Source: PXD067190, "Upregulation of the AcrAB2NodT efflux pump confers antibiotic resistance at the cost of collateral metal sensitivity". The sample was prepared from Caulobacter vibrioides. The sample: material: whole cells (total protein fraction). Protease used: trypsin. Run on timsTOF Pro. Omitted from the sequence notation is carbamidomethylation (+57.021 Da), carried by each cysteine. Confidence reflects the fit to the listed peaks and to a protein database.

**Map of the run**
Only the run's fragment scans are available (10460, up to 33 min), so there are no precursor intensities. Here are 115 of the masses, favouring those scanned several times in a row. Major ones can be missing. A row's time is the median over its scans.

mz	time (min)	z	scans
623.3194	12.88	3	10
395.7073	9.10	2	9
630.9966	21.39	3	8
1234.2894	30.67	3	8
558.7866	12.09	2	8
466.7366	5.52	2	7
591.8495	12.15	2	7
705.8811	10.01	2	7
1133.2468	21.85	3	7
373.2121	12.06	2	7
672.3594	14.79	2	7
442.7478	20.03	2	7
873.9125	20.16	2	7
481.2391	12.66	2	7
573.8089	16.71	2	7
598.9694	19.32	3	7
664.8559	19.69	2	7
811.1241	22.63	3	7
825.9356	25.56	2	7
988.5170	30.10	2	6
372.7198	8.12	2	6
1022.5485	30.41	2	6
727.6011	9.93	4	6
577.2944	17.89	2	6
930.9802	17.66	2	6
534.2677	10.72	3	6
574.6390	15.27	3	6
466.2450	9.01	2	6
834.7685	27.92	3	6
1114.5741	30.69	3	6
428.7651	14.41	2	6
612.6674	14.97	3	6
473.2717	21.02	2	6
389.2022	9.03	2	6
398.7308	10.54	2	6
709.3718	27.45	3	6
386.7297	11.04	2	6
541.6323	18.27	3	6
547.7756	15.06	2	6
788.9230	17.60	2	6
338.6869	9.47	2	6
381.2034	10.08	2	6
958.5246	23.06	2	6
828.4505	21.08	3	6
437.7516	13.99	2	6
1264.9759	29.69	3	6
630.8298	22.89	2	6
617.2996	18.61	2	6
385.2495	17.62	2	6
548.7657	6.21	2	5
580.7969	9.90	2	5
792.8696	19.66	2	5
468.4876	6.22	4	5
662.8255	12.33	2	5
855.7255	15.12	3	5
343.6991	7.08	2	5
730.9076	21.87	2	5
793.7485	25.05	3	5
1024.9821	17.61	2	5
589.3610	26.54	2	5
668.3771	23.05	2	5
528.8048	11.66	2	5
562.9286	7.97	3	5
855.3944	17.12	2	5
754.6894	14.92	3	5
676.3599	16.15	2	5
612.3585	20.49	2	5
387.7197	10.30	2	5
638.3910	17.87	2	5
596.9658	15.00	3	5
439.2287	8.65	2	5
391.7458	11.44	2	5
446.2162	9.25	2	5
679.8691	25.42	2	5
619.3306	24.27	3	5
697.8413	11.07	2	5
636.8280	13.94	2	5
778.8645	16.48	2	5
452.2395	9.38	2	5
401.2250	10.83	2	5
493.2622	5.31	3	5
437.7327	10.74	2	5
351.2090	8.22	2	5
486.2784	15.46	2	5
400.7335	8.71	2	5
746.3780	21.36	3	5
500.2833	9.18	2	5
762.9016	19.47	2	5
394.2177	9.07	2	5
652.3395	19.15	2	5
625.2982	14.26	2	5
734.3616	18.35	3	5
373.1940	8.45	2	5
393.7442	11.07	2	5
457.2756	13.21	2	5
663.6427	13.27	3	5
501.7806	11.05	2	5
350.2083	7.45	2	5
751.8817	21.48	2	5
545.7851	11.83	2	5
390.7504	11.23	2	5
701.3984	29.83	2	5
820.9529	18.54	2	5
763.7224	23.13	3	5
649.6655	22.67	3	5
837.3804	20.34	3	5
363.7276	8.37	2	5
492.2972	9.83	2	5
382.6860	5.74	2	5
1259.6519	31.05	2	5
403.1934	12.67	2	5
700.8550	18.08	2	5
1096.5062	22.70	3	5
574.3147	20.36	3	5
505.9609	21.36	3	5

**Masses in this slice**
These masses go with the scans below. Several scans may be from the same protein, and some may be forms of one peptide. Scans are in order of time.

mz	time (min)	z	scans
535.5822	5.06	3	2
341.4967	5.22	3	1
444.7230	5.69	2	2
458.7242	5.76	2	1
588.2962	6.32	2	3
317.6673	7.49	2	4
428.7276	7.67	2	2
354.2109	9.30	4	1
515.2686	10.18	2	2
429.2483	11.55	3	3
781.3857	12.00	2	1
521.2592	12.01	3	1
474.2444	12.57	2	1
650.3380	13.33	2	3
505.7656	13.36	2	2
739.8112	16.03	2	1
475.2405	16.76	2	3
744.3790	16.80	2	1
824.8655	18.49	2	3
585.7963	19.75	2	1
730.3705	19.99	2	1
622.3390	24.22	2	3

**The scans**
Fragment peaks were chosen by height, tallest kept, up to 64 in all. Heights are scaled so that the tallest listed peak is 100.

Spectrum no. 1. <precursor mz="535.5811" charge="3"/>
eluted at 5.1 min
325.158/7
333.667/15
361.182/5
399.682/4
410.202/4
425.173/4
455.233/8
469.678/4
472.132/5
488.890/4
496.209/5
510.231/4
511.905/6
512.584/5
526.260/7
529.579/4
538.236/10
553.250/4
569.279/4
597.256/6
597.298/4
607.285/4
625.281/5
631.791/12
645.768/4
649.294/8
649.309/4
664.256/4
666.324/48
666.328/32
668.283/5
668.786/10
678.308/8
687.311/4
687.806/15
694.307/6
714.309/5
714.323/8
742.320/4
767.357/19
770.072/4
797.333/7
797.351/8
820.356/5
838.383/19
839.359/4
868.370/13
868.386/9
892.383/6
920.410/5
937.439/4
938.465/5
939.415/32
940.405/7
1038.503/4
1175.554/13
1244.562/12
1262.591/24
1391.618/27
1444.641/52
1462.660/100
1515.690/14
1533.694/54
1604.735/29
ID: AAAESHTVGDPNGNHK
Confidence in the match: very high, 99%
Not ruled out: n/a
Labelled peaks: 325.16 [y(6)-NH3²⁺]; 333.67 [y(6)²⁺]; 425.17 [int(AESH)]; 455.23 [y(4)]; 511.91 [y(15)³⁺]; 529.58 [p-H2O³⁺]; 569.28 [y(5)]; 631.79 [y(12)²⁺]; 649.31 [y(6)-NH3]; 666.33 [y(6)]; 668.28 [b(7)]; 687.31 [y(13)-H2O²⁺]; 687.81 [y(13)-NH3²⁺]; 767.36 [b(8)]; 820.36 [y(8)-H2O]; 838.38 [y(8)]; 920.41 [y(9)-NH3]; 937.44 [y(9)]; 939.42 [b(10)]; 1038.50 [y(10)]; 1175.55 [y(11)]; 1244.56 [y(12)-H2O]; 1262.59 [y(12)]; 1391.62 [y(13)]; 1444.64 [y(14)-H2O]; 1462.66 [y(14)]; 1515.69 [y(15)-H2O]; 1533.69 [y(15)]; 1604.74 [p]

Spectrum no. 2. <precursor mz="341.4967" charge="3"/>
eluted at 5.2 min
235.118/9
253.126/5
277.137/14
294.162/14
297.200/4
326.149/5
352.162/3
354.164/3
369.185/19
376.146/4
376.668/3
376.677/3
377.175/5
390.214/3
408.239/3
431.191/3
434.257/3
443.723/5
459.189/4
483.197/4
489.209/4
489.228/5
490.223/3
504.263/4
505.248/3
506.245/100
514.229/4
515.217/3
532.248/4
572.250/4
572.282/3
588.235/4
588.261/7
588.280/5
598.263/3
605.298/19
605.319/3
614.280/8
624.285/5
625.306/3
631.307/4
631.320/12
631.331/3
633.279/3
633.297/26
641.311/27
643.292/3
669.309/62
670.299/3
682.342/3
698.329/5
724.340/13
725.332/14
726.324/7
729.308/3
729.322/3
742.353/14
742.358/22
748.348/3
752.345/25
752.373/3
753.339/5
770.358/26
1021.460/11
ID: HRPDYTPH
Confidence in the match: high, 90%
Not ruled out: n/a
Labelled peaks: 235.12 [y(2)-H2O]; 253.13 [y(2)]; 277.14 [b(2)-NH3]; 294.16 [b(2)]; 326.15 [b(5)-H2O²⁺]; 369.19 [int(RPD)]; 376.15 [int(PDY)]; 376.68 [b(6)-H2O²⁺]; 377.18 [b(6)-NH3²⁺]; 489.23 [b(4)-NH3]; 506.25 [b(4)]; 532.25 [int(RPDY)]; 641.31 [a(5)]; 669.31 [b(5)]; 729.32 [y(6)]; 742.36 [a(6)]; 752.35 [b(6)-H2O]; 753.34 [b(6)-NH3]; 770.36 [b(6)]

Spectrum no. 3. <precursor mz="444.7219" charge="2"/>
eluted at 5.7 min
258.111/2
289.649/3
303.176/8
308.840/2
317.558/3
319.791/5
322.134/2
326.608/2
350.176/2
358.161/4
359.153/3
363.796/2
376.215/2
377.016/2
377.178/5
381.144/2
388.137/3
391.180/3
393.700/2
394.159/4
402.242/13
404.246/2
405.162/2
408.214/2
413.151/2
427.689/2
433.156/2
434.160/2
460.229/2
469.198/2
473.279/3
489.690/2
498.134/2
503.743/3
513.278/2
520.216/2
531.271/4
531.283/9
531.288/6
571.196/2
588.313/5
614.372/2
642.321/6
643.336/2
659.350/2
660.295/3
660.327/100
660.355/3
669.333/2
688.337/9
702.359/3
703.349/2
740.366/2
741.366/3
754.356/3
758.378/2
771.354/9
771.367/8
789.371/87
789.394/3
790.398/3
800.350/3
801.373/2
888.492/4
ID: VEEEVQR
Confidence in the match: very high, 99%
Not ruled out: n/a
Labelled peaks: 303.18 [y(2)]; 358.16 [b(3)]; 402.24 [y(3)]; 469.20 [b(4)-H2O]; 513.28 [y(4)-H2O]; 531.29 [y(4)]; 642.32 [y(5)-H2O]; 660.33 [y(5)]; 771.37 [y(6)-H2O]; 789.37 [y(6)]

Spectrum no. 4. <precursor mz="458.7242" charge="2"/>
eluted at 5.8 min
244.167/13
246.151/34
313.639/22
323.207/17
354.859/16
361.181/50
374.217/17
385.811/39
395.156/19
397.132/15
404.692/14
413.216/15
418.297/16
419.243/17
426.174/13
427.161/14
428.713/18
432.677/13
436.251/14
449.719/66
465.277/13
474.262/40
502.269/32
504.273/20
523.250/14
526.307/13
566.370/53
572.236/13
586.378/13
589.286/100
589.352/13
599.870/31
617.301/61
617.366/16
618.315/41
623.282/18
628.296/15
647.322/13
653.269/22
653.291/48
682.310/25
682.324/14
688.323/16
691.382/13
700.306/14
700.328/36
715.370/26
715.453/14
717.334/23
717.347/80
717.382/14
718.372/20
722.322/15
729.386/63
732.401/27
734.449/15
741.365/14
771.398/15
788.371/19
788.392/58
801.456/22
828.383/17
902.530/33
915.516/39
ID: QAQDIDAR
Confidence in the match: very high, 99%
Not ruled out: n/a
Labelled peaks: 246.15 [y(2)]; 361.18 [y(3)]; 449.72 [p-H2O²⁺]; 474.26 [y(4)]; 589.29 [y(5)]; 653.29 [b(6)-H2O]; 700.33 [y(6)-NH3]; 717.35 [y(6)]; 788.39 [y(7)]

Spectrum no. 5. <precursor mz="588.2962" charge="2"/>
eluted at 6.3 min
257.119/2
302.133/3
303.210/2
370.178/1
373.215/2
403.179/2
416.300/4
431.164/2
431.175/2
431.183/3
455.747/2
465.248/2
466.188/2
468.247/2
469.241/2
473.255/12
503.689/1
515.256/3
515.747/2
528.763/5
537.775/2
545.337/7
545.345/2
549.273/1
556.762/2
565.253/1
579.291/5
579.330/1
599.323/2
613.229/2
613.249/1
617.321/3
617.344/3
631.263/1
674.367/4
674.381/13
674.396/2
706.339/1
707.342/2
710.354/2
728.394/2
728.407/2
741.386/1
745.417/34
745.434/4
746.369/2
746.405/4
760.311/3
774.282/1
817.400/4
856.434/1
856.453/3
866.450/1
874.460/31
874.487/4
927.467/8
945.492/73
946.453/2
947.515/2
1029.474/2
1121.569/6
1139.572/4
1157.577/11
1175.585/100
ID: TEAEAEELRK
Confidence in the match: very high, 99%
Not ruled out: n/a
Labelled peaks: 302.13 [b(3)]; 303.21 [y(2)]; 373.22 [y(6)²⁺]; 403.18 [a(4)]; 416.30 [y(3)]; 431.18 [b(4)]; 473.26 [y(8)²⁺]; 515.26 [b(9)²⁺]; 528.76 [y(9)-H2O²⁺]; 537.78 [y(9)²⁺]; 545.34 [y(4)]; 579.29 [p-H2O²⁺]; 613.25 [b(6)-H2O]; 631.26 [b(6)]; 674.38 [y(5)]; 728.39 [y(6)-NH3]; 745.42 [y(6)]; 760.31 [b(7)]; 856.45 [y(7)-H2O]; 874.46 [y(7)]; 945.49 [y(8)]; 1029.47 [b(9)]; 1175.59 [p]

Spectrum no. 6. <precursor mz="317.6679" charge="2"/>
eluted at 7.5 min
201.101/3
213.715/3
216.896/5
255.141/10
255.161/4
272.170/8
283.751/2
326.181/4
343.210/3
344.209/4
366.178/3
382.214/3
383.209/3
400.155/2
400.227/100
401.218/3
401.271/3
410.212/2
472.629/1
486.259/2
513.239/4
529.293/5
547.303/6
ID: no confident match

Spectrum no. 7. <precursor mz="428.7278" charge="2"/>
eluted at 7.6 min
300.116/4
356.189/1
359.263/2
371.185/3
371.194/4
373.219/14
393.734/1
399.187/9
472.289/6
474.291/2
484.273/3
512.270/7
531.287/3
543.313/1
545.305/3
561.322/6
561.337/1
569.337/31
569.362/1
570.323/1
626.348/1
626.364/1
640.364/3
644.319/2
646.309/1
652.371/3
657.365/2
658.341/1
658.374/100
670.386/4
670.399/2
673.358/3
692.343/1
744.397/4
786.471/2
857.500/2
ID: GETPVPTR
Confidence in the match: very high, 99%
Not ruled out: n/a
Labelled peaks: 356.19 [y(3)-NH3]; 373.22 [y(3)]; 472.29 [y(4)]; 569.34 [y(5)]; 652.37 [y(6)-H2O]; 670.39 [y(6)]

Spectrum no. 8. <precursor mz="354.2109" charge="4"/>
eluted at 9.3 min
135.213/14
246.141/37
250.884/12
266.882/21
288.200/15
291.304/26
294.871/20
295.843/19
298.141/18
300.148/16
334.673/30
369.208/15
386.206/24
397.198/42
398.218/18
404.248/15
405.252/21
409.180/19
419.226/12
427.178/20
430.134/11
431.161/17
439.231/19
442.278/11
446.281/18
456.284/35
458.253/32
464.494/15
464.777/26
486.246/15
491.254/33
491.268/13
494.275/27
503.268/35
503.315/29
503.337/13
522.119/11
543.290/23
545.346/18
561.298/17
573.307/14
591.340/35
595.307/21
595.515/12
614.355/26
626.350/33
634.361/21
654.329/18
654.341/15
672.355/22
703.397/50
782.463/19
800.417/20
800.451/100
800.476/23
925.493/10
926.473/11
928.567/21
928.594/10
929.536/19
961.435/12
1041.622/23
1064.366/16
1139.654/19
ID: ITASLKPAEVEKK
Confidence in the match: very high, 99%
Not ruled out: n/a
Labelled peaks: 298.14 [int(PAE)]; 404.25 [y(3)]; 464.78 [y(8)²⁺]; 503.32 [y(4)]; 591.34 [y(11)-H2O²⁺]; 614.36 [y(5)-H2O]; 634.36 [b(12)²⁺]; 654.34 [int(PAEVEK)]; 703.40 [y(6)]; 782.46 [b(8)]; 800.45 [y(7)]; 1041.62 [y(9)]

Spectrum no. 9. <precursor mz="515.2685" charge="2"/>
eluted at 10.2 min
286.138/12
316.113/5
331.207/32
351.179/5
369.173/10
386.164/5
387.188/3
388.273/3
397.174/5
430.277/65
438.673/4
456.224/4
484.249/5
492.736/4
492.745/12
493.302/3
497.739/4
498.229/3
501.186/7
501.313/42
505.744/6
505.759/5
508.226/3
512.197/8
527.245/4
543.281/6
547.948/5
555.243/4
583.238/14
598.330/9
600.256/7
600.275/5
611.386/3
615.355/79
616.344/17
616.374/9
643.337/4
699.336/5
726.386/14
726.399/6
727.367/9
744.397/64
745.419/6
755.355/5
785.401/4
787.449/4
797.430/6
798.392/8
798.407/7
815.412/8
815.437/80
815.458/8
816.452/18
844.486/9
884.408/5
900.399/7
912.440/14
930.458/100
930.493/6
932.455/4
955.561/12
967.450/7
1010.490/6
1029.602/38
ID: VDAENAVVGR
Confidence in the match: very high, 99%
Not ruled out: n/a
Labelled peaks: 286.14 [b(3)]; 316.11 [int(DAE)]; 331.21 [y(3)]; 386.16 [int(AENA)]; 397.17 [b(4)-H2O]; 430.28 [y(4)]; 501.31 [y(5)]; 512.20 [b(5)-NH3]; 583.24 [b(6)-NH3]; 598.33 [y(6)-NH3]; 600.26 [b(6)]; 615.36 [y(6)]; 699.34 [b(7)]; 726.39 [y(7)-H2O]; 727.37 [y(7)-NH3]; 744.40 [y(7)]; 797.43 [y(8)-H2O]; 798.39 [b(8)]; 798.41 [y(8)-NH3]; 815.44 [y(8)]; 912.44 [y(9)-H2O]; 930.46 [y(9)]

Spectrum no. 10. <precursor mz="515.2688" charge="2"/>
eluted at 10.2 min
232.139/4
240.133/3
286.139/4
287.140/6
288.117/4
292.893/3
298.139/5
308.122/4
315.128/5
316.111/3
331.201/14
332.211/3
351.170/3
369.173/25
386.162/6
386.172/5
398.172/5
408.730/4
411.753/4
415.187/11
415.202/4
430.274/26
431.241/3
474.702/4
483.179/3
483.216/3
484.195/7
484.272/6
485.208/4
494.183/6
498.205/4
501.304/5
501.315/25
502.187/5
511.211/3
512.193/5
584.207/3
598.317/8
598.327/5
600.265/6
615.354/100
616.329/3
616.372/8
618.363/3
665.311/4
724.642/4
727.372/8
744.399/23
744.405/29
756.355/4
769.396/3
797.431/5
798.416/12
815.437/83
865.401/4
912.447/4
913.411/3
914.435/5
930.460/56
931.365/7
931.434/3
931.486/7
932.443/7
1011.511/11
The same precursor as scan 9 and at about the same time. The peaks in common include that scan's b(3), b(6), y(4), y(5), y(6), y(7), y(8) and y(9).
ID: VDAENAVVGR
Confidence in the match: very high, 99%
Not ruled out: n/a
Labelled peaks: 232.14 [y(2)]; 286.14 [b(3)]; 315.13 [int(AEN)]; 316.11 [int(DAE)]; 415.19 [b(4)]; 430.27 [y(4)]; 501.32 [y(5)]; 511.21 [b(5)-H2O]; 512.19 [b(5)-NH3]; 598.33 [y(6)-NH3]; 600.27 [b(6)]; 615.35 [y(6)]; 727.37 [y(7)-NH3]; 744.40 [y(7)]; 797.43 [y(8)-H2O]; 798.42 [y(8)-NH3]; 815.44 [y(8)]; 912.45 [y(9)-H2O]; 930.46 [y(9)]

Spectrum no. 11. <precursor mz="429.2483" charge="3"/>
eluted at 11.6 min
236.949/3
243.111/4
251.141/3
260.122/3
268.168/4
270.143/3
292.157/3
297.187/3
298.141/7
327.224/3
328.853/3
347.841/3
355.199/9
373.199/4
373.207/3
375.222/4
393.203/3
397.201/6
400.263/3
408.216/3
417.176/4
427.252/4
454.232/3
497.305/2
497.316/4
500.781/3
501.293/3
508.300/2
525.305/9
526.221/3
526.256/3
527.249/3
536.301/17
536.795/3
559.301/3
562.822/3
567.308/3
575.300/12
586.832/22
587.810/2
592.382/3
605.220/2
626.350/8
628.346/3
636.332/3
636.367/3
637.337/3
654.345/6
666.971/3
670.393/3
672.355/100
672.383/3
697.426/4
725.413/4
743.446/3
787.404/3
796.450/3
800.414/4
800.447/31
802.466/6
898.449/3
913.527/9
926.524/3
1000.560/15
Against scan 8, the neutral mass is about 128.09 Da lighter. Moved by the same mass: scan 8's y(4) to 375.22 (y(3) here), y(6) to 575.30 (y(5) here), y(7) to 672.36 (y(6) here), y(9) to 913.53 (y(8) here).
ID: ITASLKPAEVEK
Confidence in the match: very high, 99%
Not ruled out: n/a
Labelled peaks: 260.12 [int(TAS)]; 268.17 [b(3)-H2O]; 298.14 [int(PAE)]; 355.20 [b(4)-H2O]; 373.21 [b(4)]; 375.22 [y(3)]; 500.78 [y(9)²⁺]; 536.30 [y(10)²⁺]; 575.30 [y(5)]; 586.83 [y(11)²⁺]; 654.35 [y(6)-H2O]; 672.36 [y(6)]; 800.45 [y(7)]; 913.53 [y(8)]; 1000.56 [y(9)]

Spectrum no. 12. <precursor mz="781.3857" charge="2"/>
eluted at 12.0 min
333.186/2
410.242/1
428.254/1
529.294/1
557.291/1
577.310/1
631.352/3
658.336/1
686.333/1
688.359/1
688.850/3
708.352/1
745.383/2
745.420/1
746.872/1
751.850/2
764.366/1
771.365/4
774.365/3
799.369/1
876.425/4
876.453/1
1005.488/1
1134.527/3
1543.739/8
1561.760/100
ID: ADKLEEMNGQISAR
Confidence in the match: high, 90%
Not ruled out: n/a
Labelled peaks: 333.19 [y(3)]; 410.24 [b(4)-H2O]; 428.25 [b(4)]; 529.29 [a(5)]; 557.29 [b(5)]; 631.35 [y(6)]; 658.34 [a(6)]; 686.33 [b(6)]; 688.36 [y(12)²⁺]; 745.38 [y(7)]; 799.37 [b(7)-H2O]; 876.43 [y(8)]; 1005.49 [y(9)]; 1134.53 [y(10)]; 1561.76 [p]

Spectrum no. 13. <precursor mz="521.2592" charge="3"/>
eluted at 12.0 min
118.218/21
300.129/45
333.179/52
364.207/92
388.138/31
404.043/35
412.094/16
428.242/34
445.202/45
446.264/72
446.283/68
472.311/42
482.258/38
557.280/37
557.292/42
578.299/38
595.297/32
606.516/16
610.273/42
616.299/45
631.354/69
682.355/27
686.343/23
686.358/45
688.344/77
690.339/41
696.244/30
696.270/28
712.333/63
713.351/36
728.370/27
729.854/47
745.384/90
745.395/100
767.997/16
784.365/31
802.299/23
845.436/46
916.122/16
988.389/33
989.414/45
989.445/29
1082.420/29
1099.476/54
The same neutral mass as scan 12, at another charge and at about the same time. Shared peaks include scan 12's b(4), b(5), b(6), y(6), y(7) and y(12)²⁺.
ID: ADKLEEMNGQISAR
Confidence in the match: very high, 99%
Not ruled out: n/a
Labelled peaks: 300.13 [int(NGQ)]; 428.24 [b(4)]; 446.26 [y(4)]; 557.29 [b(5)]; 631.35 [y(6)]; 686.34 [b(6)]; 688.34 [y(12)²⁺]; 728.37 [y(7)-NH3]; 745.40 [y(7)]; 1099.48 [b(10)-NH3]

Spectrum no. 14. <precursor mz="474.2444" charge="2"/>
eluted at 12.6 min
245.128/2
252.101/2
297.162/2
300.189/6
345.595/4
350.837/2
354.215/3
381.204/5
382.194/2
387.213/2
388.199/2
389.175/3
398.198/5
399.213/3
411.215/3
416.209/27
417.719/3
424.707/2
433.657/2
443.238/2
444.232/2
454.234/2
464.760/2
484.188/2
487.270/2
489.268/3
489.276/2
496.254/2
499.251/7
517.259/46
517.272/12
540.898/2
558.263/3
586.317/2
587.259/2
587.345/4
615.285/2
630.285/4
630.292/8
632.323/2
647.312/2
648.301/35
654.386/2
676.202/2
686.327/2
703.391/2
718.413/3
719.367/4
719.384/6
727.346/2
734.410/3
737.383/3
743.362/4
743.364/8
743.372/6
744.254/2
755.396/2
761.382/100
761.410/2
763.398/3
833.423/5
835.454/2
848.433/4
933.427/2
ID: SVLMTPDGK
Confidence in the match: very high, 99%
Not ruled out: n/a
Labelled peaks: 300.19 [b(3)]; 398.20 [y(4)-H2O]; 416.21 [y(4)]; 499.25 [y(5)-H2O]; 517.26 [y(5)]; 630.29 [y(6)-H2O]; 648.30 [y(6)]; 743.37 [y(7)-H2O]; 761.38 [y(7)]

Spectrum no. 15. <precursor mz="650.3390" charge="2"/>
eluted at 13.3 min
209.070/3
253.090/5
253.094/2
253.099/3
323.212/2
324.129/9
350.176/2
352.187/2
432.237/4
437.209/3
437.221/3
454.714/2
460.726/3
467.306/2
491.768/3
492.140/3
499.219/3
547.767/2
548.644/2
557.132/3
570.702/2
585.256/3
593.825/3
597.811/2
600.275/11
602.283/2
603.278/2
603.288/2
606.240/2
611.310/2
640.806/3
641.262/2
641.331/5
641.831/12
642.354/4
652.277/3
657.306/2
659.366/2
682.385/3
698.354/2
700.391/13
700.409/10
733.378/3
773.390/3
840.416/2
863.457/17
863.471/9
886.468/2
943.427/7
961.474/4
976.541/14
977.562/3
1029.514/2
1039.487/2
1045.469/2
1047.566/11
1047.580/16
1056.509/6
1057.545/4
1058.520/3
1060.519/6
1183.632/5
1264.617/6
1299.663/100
ID: DHALYGTGQLPK
Confidence in the match: very high, 99%
Not ruled out: n/a
Labelled peaks: 253.09 [b(2)]; 324.13 [b(3)]; 432.24 [y(8)²⁺]; 437.21 [b(4)]; 600.28 [b(5)]; 641.33 [p-H2O²⁺]; 641.83 [p-NH3²⁺]; 657.31 [b(6)]; 682.39 [y(7)-H2O]; 700.39 [y(7)]; 863.46 [y(8)]; 943.43 [b(9)]; 976.54 [y(9)]; 1039.49 [b(10)-NH3]; 1047.58 [y(10)]; 1056.51 [b(10)]; 1299.66 [p]

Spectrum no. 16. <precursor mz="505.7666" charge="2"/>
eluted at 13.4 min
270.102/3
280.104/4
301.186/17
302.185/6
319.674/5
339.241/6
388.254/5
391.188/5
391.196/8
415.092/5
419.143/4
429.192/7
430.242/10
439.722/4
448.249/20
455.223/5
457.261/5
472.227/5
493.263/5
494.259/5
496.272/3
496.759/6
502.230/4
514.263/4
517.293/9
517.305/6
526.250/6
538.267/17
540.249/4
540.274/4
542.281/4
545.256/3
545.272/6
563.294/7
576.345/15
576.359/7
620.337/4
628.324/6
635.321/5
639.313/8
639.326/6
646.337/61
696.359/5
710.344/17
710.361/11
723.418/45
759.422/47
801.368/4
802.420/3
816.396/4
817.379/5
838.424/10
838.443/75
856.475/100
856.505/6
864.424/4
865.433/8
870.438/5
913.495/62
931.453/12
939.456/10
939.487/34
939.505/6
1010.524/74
ID: ATDFKFPGK
Confidence in the match: very high, 99%
Not ruled out: n/a
Labelled peaks: 270.10 [b(3)-H2O]; 301.19 [y(3)]; 391.20 [int(DFK)]; 430.24 [y(4)-H2O]; 448.25 [y(4)]; 496.76 [p-H2O²⁺]; 545.27 [b(5)-H2O]; 576.35 [y(5)]; 710.34 [b(6)]; 723.42 [y(6)]; 838.44 [y(7)]; 864.42 [b(8)]; 939.49 [y(8)]; 1010.52 [p]

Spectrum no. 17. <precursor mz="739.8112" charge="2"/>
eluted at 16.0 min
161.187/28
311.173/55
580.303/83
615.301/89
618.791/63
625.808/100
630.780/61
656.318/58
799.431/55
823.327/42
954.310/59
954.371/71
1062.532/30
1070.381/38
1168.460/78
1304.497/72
ID: NPVVDMDGDEMTR
Confidence in the match: moderate, 70%
Not ruled out: n/a
Labelled peaks: 311.17 [b(3)]; 656.32 [b(6)]; 823.33 [y(7)]; 954.37 [y(8)]; 1168.46 [y(10)]; 1304.50 [b(12)]

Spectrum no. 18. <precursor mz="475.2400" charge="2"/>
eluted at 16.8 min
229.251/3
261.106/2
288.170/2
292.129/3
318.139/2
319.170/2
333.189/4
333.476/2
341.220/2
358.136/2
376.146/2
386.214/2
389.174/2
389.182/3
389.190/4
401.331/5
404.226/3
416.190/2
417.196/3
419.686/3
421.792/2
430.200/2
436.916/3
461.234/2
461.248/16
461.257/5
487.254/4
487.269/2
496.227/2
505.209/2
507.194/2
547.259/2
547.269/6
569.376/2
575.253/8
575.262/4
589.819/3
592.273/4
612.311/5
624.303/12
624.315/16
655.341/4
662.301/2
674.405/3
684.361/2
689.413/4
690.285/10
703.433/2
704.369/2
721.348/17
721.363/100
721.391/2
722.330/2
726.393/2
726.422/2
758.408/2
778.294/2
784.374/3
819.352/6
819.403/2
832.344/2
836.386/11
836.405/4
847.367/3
ID: LDPGQTYR
Confidence in the match: high, 90%
Not ruled out: n/a
Labelled peaks: 612.31 [b(6)]; 624.32 [y(5)]; 721.36 [y(6)]; 819.35 [y(7)-NH3]; 836.39 [y(7)]

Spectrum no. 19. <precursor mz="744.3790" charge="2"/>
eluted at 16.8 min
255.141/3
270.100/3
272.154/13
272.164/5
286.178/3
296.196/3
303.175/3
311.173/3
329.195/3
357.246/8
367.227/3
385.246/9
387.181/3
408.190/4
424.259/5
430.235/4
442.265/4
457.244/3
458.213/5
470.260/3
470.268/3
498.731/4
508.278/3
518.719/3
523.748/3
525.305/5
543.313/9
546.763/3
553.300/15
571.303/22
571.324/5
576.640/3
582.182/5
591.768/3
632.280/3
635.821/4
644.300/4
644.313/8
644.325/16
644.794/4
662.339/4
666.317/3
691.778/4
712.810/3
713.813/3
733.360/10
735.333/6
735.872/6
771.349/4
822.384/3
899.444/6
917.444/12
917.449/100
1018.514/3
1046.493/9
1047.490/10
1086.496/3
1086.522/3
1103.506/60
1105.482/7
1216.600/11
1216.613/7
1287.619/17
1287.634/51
ID: TVAIGEPSAEMVQR
Confidence in the match: very high, 99%
Not ruled out: n/a
Labelled peaks: 272.16 [b(3)]; 303.18 [y(2)]; 357.25 [a(4)]; 367.23 [b(4)-H2O]; 385.25 [b(4)]; 424.26 [b(5)-H2O]; 442.27 [b(5)]; 523.75 [y(9)²⁺]; 543.31 [a(6)]; 553.30 [b(6)-H2O]; 571.30 [b(6)]; 635.82 [y(12)-NH3²⁺]; 644.31 [y(5)-H2O]; 644.33 [y(12)²⁺]; 662.34 [y(5)]; 733.36 [y(6)]; 735.87 [p-NH3²⁺]; 899.44 [y(8)-H2O]; 917.45 [y(8)]; 1046.49 [y(9)]; 1047.49 [y(9)+i]; 1086.50 [y(10)-NH3]; 1086.52 [b(11)]; 1103.51 [y(10)]; 1216.60 [y(11)]; 1287.63 [y(12)]

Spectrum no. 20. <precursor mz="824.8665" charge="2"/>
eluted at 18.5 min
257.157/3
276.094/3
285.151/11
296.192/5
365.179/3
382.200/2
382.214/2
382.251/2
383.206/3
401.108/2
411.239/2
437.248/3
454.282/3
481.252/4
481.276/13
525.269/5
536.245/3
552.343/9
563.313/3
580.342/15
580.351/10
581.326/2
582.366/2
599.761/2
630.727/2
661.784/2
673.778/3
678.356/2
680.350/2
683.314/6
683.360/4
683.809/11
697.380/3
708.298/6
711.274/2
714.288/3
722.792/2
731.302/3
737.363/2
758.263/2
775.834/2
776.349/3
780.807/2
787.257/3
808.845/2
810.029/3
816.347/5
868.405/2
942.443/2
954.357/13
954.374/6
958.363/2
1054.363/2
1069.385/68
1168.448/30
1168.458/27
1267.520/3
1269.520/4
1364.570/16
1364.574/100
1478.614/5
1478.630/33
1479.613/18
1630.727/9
ID: VANPVVDMDGDEMTR
Confidence in the match: very high, 99%
Not ruled out: n/a
Labelled peaks: 257.16 [a(3)]; 285.15 [b(3)]; 365.18 [b(4)-NH3]; 382.21 [b(4)]; 481.28 [b(5)]; 536.25 [y(4)]; 563.31 [b(6)-NH3]; 580.34 [b(6)]; 673.78 [y(12)-H2O²⁺]; 678.36 [b(7)-NH3]; 708.30 [y(6)]; 731.30 [y(13)-NH3²⁺]; 816.35 [p-NH3²⁺]; 954.37 [y(8)]; 1069.39 [y(9)]; 1168.46 [y(10)]; 1267.52 [y(11)]; 1364.57 [y(12)]; 1478.63 [y(13)]

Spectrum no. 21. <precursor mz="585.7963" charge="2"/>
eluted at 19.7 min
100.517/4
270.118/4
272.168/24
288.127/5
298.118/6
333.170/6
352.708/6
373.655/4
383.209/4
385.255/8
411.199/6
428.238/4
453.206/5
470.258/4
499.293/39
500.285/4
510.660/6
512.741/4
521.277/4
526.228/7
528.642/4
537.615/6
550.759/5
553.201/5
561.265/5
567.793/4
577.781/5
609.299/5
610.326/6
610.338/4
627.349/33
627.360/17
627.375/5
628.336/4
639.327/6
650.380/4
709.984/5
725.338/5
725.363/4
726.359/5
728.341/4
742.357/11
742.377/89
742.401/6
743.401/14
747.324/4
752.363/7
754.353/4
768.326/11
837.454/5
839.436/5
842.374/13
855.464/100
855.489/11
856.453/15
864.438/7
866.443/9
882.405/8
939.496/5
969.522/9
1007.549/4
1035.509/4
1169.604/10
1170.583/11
ID: EWLDQNLPR
Confidence in the match: very high, 99%
Not ruled out: n/a
Labelled peaks: 272.17 [y(2)]; 298.12 [b(2)-H2O]; 385.26 [y(3)]; 411.20 [b(3)-H2O]; 428.24 [y(7)²⁺]; 499.29 [y(4)]; 521.28 [y(8)²⁺]; 526.23 [b(4)-H2O]; 610.33 [y(5)-NH3]; 627.36 [y(5)]; 725.36 [y(6)-NH3]; 742.38 [y(6)]; 768.33 [b(6)-H2O]; 837.45 [y(7)-H2O]; 855.46 [y(7)]; 882.41 [b(7)-NH3]; 1170.58 [p]

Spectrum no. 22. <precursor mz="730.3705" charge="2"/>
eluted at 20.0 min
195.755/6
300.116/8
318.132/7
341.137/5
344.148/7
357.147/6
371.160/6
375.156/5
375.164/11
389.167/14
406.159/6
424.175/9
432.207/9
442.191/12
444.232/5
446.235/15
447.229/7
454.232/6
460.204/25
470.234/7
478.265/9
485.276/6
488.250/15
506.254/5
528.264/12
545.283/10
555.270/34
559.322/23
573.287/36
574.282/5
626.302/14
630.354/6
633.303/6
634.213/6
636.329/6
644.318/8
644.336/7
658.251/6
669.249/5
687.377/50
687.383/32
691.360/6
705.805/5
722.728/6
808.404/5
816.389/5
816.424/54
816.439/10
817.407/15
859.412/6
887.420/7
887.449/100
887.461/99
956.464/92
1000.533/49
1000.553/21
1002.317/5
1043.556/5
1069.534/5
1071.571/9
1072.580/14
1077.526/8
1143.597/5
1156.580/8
ID: TSEAALAEGALEAAR
Confidence in the match: very high, 99%
Not ruled out: n/a
Labelled peaks: 300.12 [b(3)-H2O]; 318.13 [b(3)]; 371.16 [b(4)-H2O]; 389.17 [b(4)]; 432.21 [a(5)]; 442.19 [b(5)-H2O]; 444.23 [y(9)²⁺]; 446.24 [y(4)]; 460.20 [b(5)]; 555.27 [b(6)-H2O]; 559.32 [y(5)]; 573.29 [b(6)]; 626.30 [b(7)-H2O]; 630.35 [y(6)]; 636.33 [y(13)²⁺]; 644.32 [b(7)]; 687.38 [y(7)]; 816.42 [y(8)]; 887.46 [y(9)]; 1000.53 [y(10)]; 1071.57 [y(11)]

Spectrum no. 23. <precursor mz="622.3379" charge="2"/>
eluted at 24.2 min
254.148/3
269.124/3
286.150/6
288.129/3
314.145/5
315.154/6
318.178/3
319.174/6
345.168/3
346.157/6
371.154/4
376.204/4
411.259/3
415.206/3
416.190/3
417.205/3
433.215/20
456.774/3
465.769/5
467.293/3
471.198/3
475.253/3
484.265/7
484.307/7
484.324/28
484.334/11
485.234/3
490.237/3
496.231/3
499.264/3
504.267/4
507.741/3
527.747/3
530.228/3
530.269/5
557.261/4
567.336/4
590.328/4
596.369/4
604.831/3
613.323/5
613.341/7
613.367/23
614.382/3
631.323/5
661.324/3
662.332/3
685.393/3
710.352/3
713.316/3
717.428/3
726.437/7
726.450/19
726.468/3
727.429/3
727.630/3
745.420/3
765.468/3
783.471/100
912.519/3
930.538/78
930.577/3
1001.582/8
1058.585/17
ID: GGAGAFGLEPLVR
Confidence in the match: very high, 99%
Not ruled out: n/a
Labelled peaks: 286.15 [a(5)]; 314.15 [b(5)]; 318.18 [int(FGL)]; 456.77 [y(8)-H2O²⁺]; 465.77 [y(8)²⁺]; 467.29 [y(4)-NH3]; 484.32 [y(4)]; 613.34 [p-H2O²⁺]; 613.37 [y(5)]; 631.32 [b(8)]; 726.45 [y(6)]; 765.47 [y(7)-H2O]; 783.47 [y(7)]; 912.52 [y(8)-H2O]; 930.54 [y(8)]; 1001.58 [y(9)]; 1058.59 [y(10)]

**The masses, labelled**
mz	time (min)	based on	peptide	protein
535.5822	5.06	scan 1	AAAESHTVGDPNGNHK	Aldehyde dehydrogenase (Q9AB15)
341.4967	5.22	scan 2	HRPDYTPH	rplM
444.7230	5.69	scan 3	VEEEVQR	DUF2497 domain-containing protein (A0A290MJA0)
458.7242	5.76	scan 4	QAQDIDAR	creS
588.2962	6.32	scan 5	TEAEAEELRK	tatA
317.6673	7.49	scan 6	unknown	-
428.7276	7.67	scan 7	GETPVPTR	3-hydroxybutyryl-CoA dehydrogenase (Q9AA91)
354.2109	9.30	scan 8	ITASLKPAEVEKK	rplM
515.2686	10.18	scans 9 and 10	VDAENAVVGR	rplM
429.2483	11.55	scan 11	ITASLKPAEVEK	rplM
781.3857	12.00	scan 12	ADKLEEMNGQISAR	creS
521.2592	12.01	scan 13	ADKLEEMNGQISAR	creS
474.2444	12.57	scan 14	SVLMTPDGK	Isocitrate dehydrogenase [NADP] (A0A258DDR4)
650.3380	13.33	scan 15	DHALYGTGQLPK	serS
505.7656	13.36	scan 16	ATDFKFPGK	Isocitrate dehydrogenase [NADP] (A0A258DDR4)
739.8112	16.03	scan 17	NPVVDMDGDEMTR (uncertain)	Isocitrate dehydrogenase [NADP] (A0A258DDR4), if the peptide is right
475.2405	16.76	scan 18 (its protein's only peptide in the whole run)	LDPGQTYR	Aldose 1-epimerase (A0A290MIQ9) (rests on one peptide)
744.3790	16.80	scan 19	TVAIGEPSAEMVQR	Metallopeptidase M24 family protein (Q9A839)
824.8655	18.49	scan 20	VANPVVDMDGDEMTR	Isocitrate dehydrogenase [NADP] (A0A258DDR4)
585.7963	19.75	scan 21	EWLDQNLPR	DUF2497 domain-containing protein (A0A290MJA0)
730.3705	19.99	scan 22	TSEAALAEGALEAAR	creS
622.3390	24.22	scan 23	GGAGAFGLEPLVR	cheA

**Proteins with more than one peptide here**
- Scans 2, 8, 9, 10 and 11: 4 peptides of Large ribosomal subunit protein uL13 (rplM, A0A290MJR0). These scans cover residues 4-16, 20-29 and 42-49 of its 157 residues.
- Scans 3 and 21: 2 peptides of DUF2497 domain-containing protein (CA606_06810, A0A290MJA0). These scans cover residues 153-161 and 167-173 of its 180 residues.
- Scans 4, 12, 13 and 22: 3 peptides of Crescentin (creS, Q6IET3). These scans cover residues 184-191, 294-307 and 421-435 of its 457 residues.
- Scans 14, 16 and 20: 3 peptides of Isocitrate dehydrogenase [NADP] (B7Z12_03565, A0A258DDR4). These scans cover residues 6-20, 141-149 and 291-299 of its 403 residues. Scan 17 may belong here too.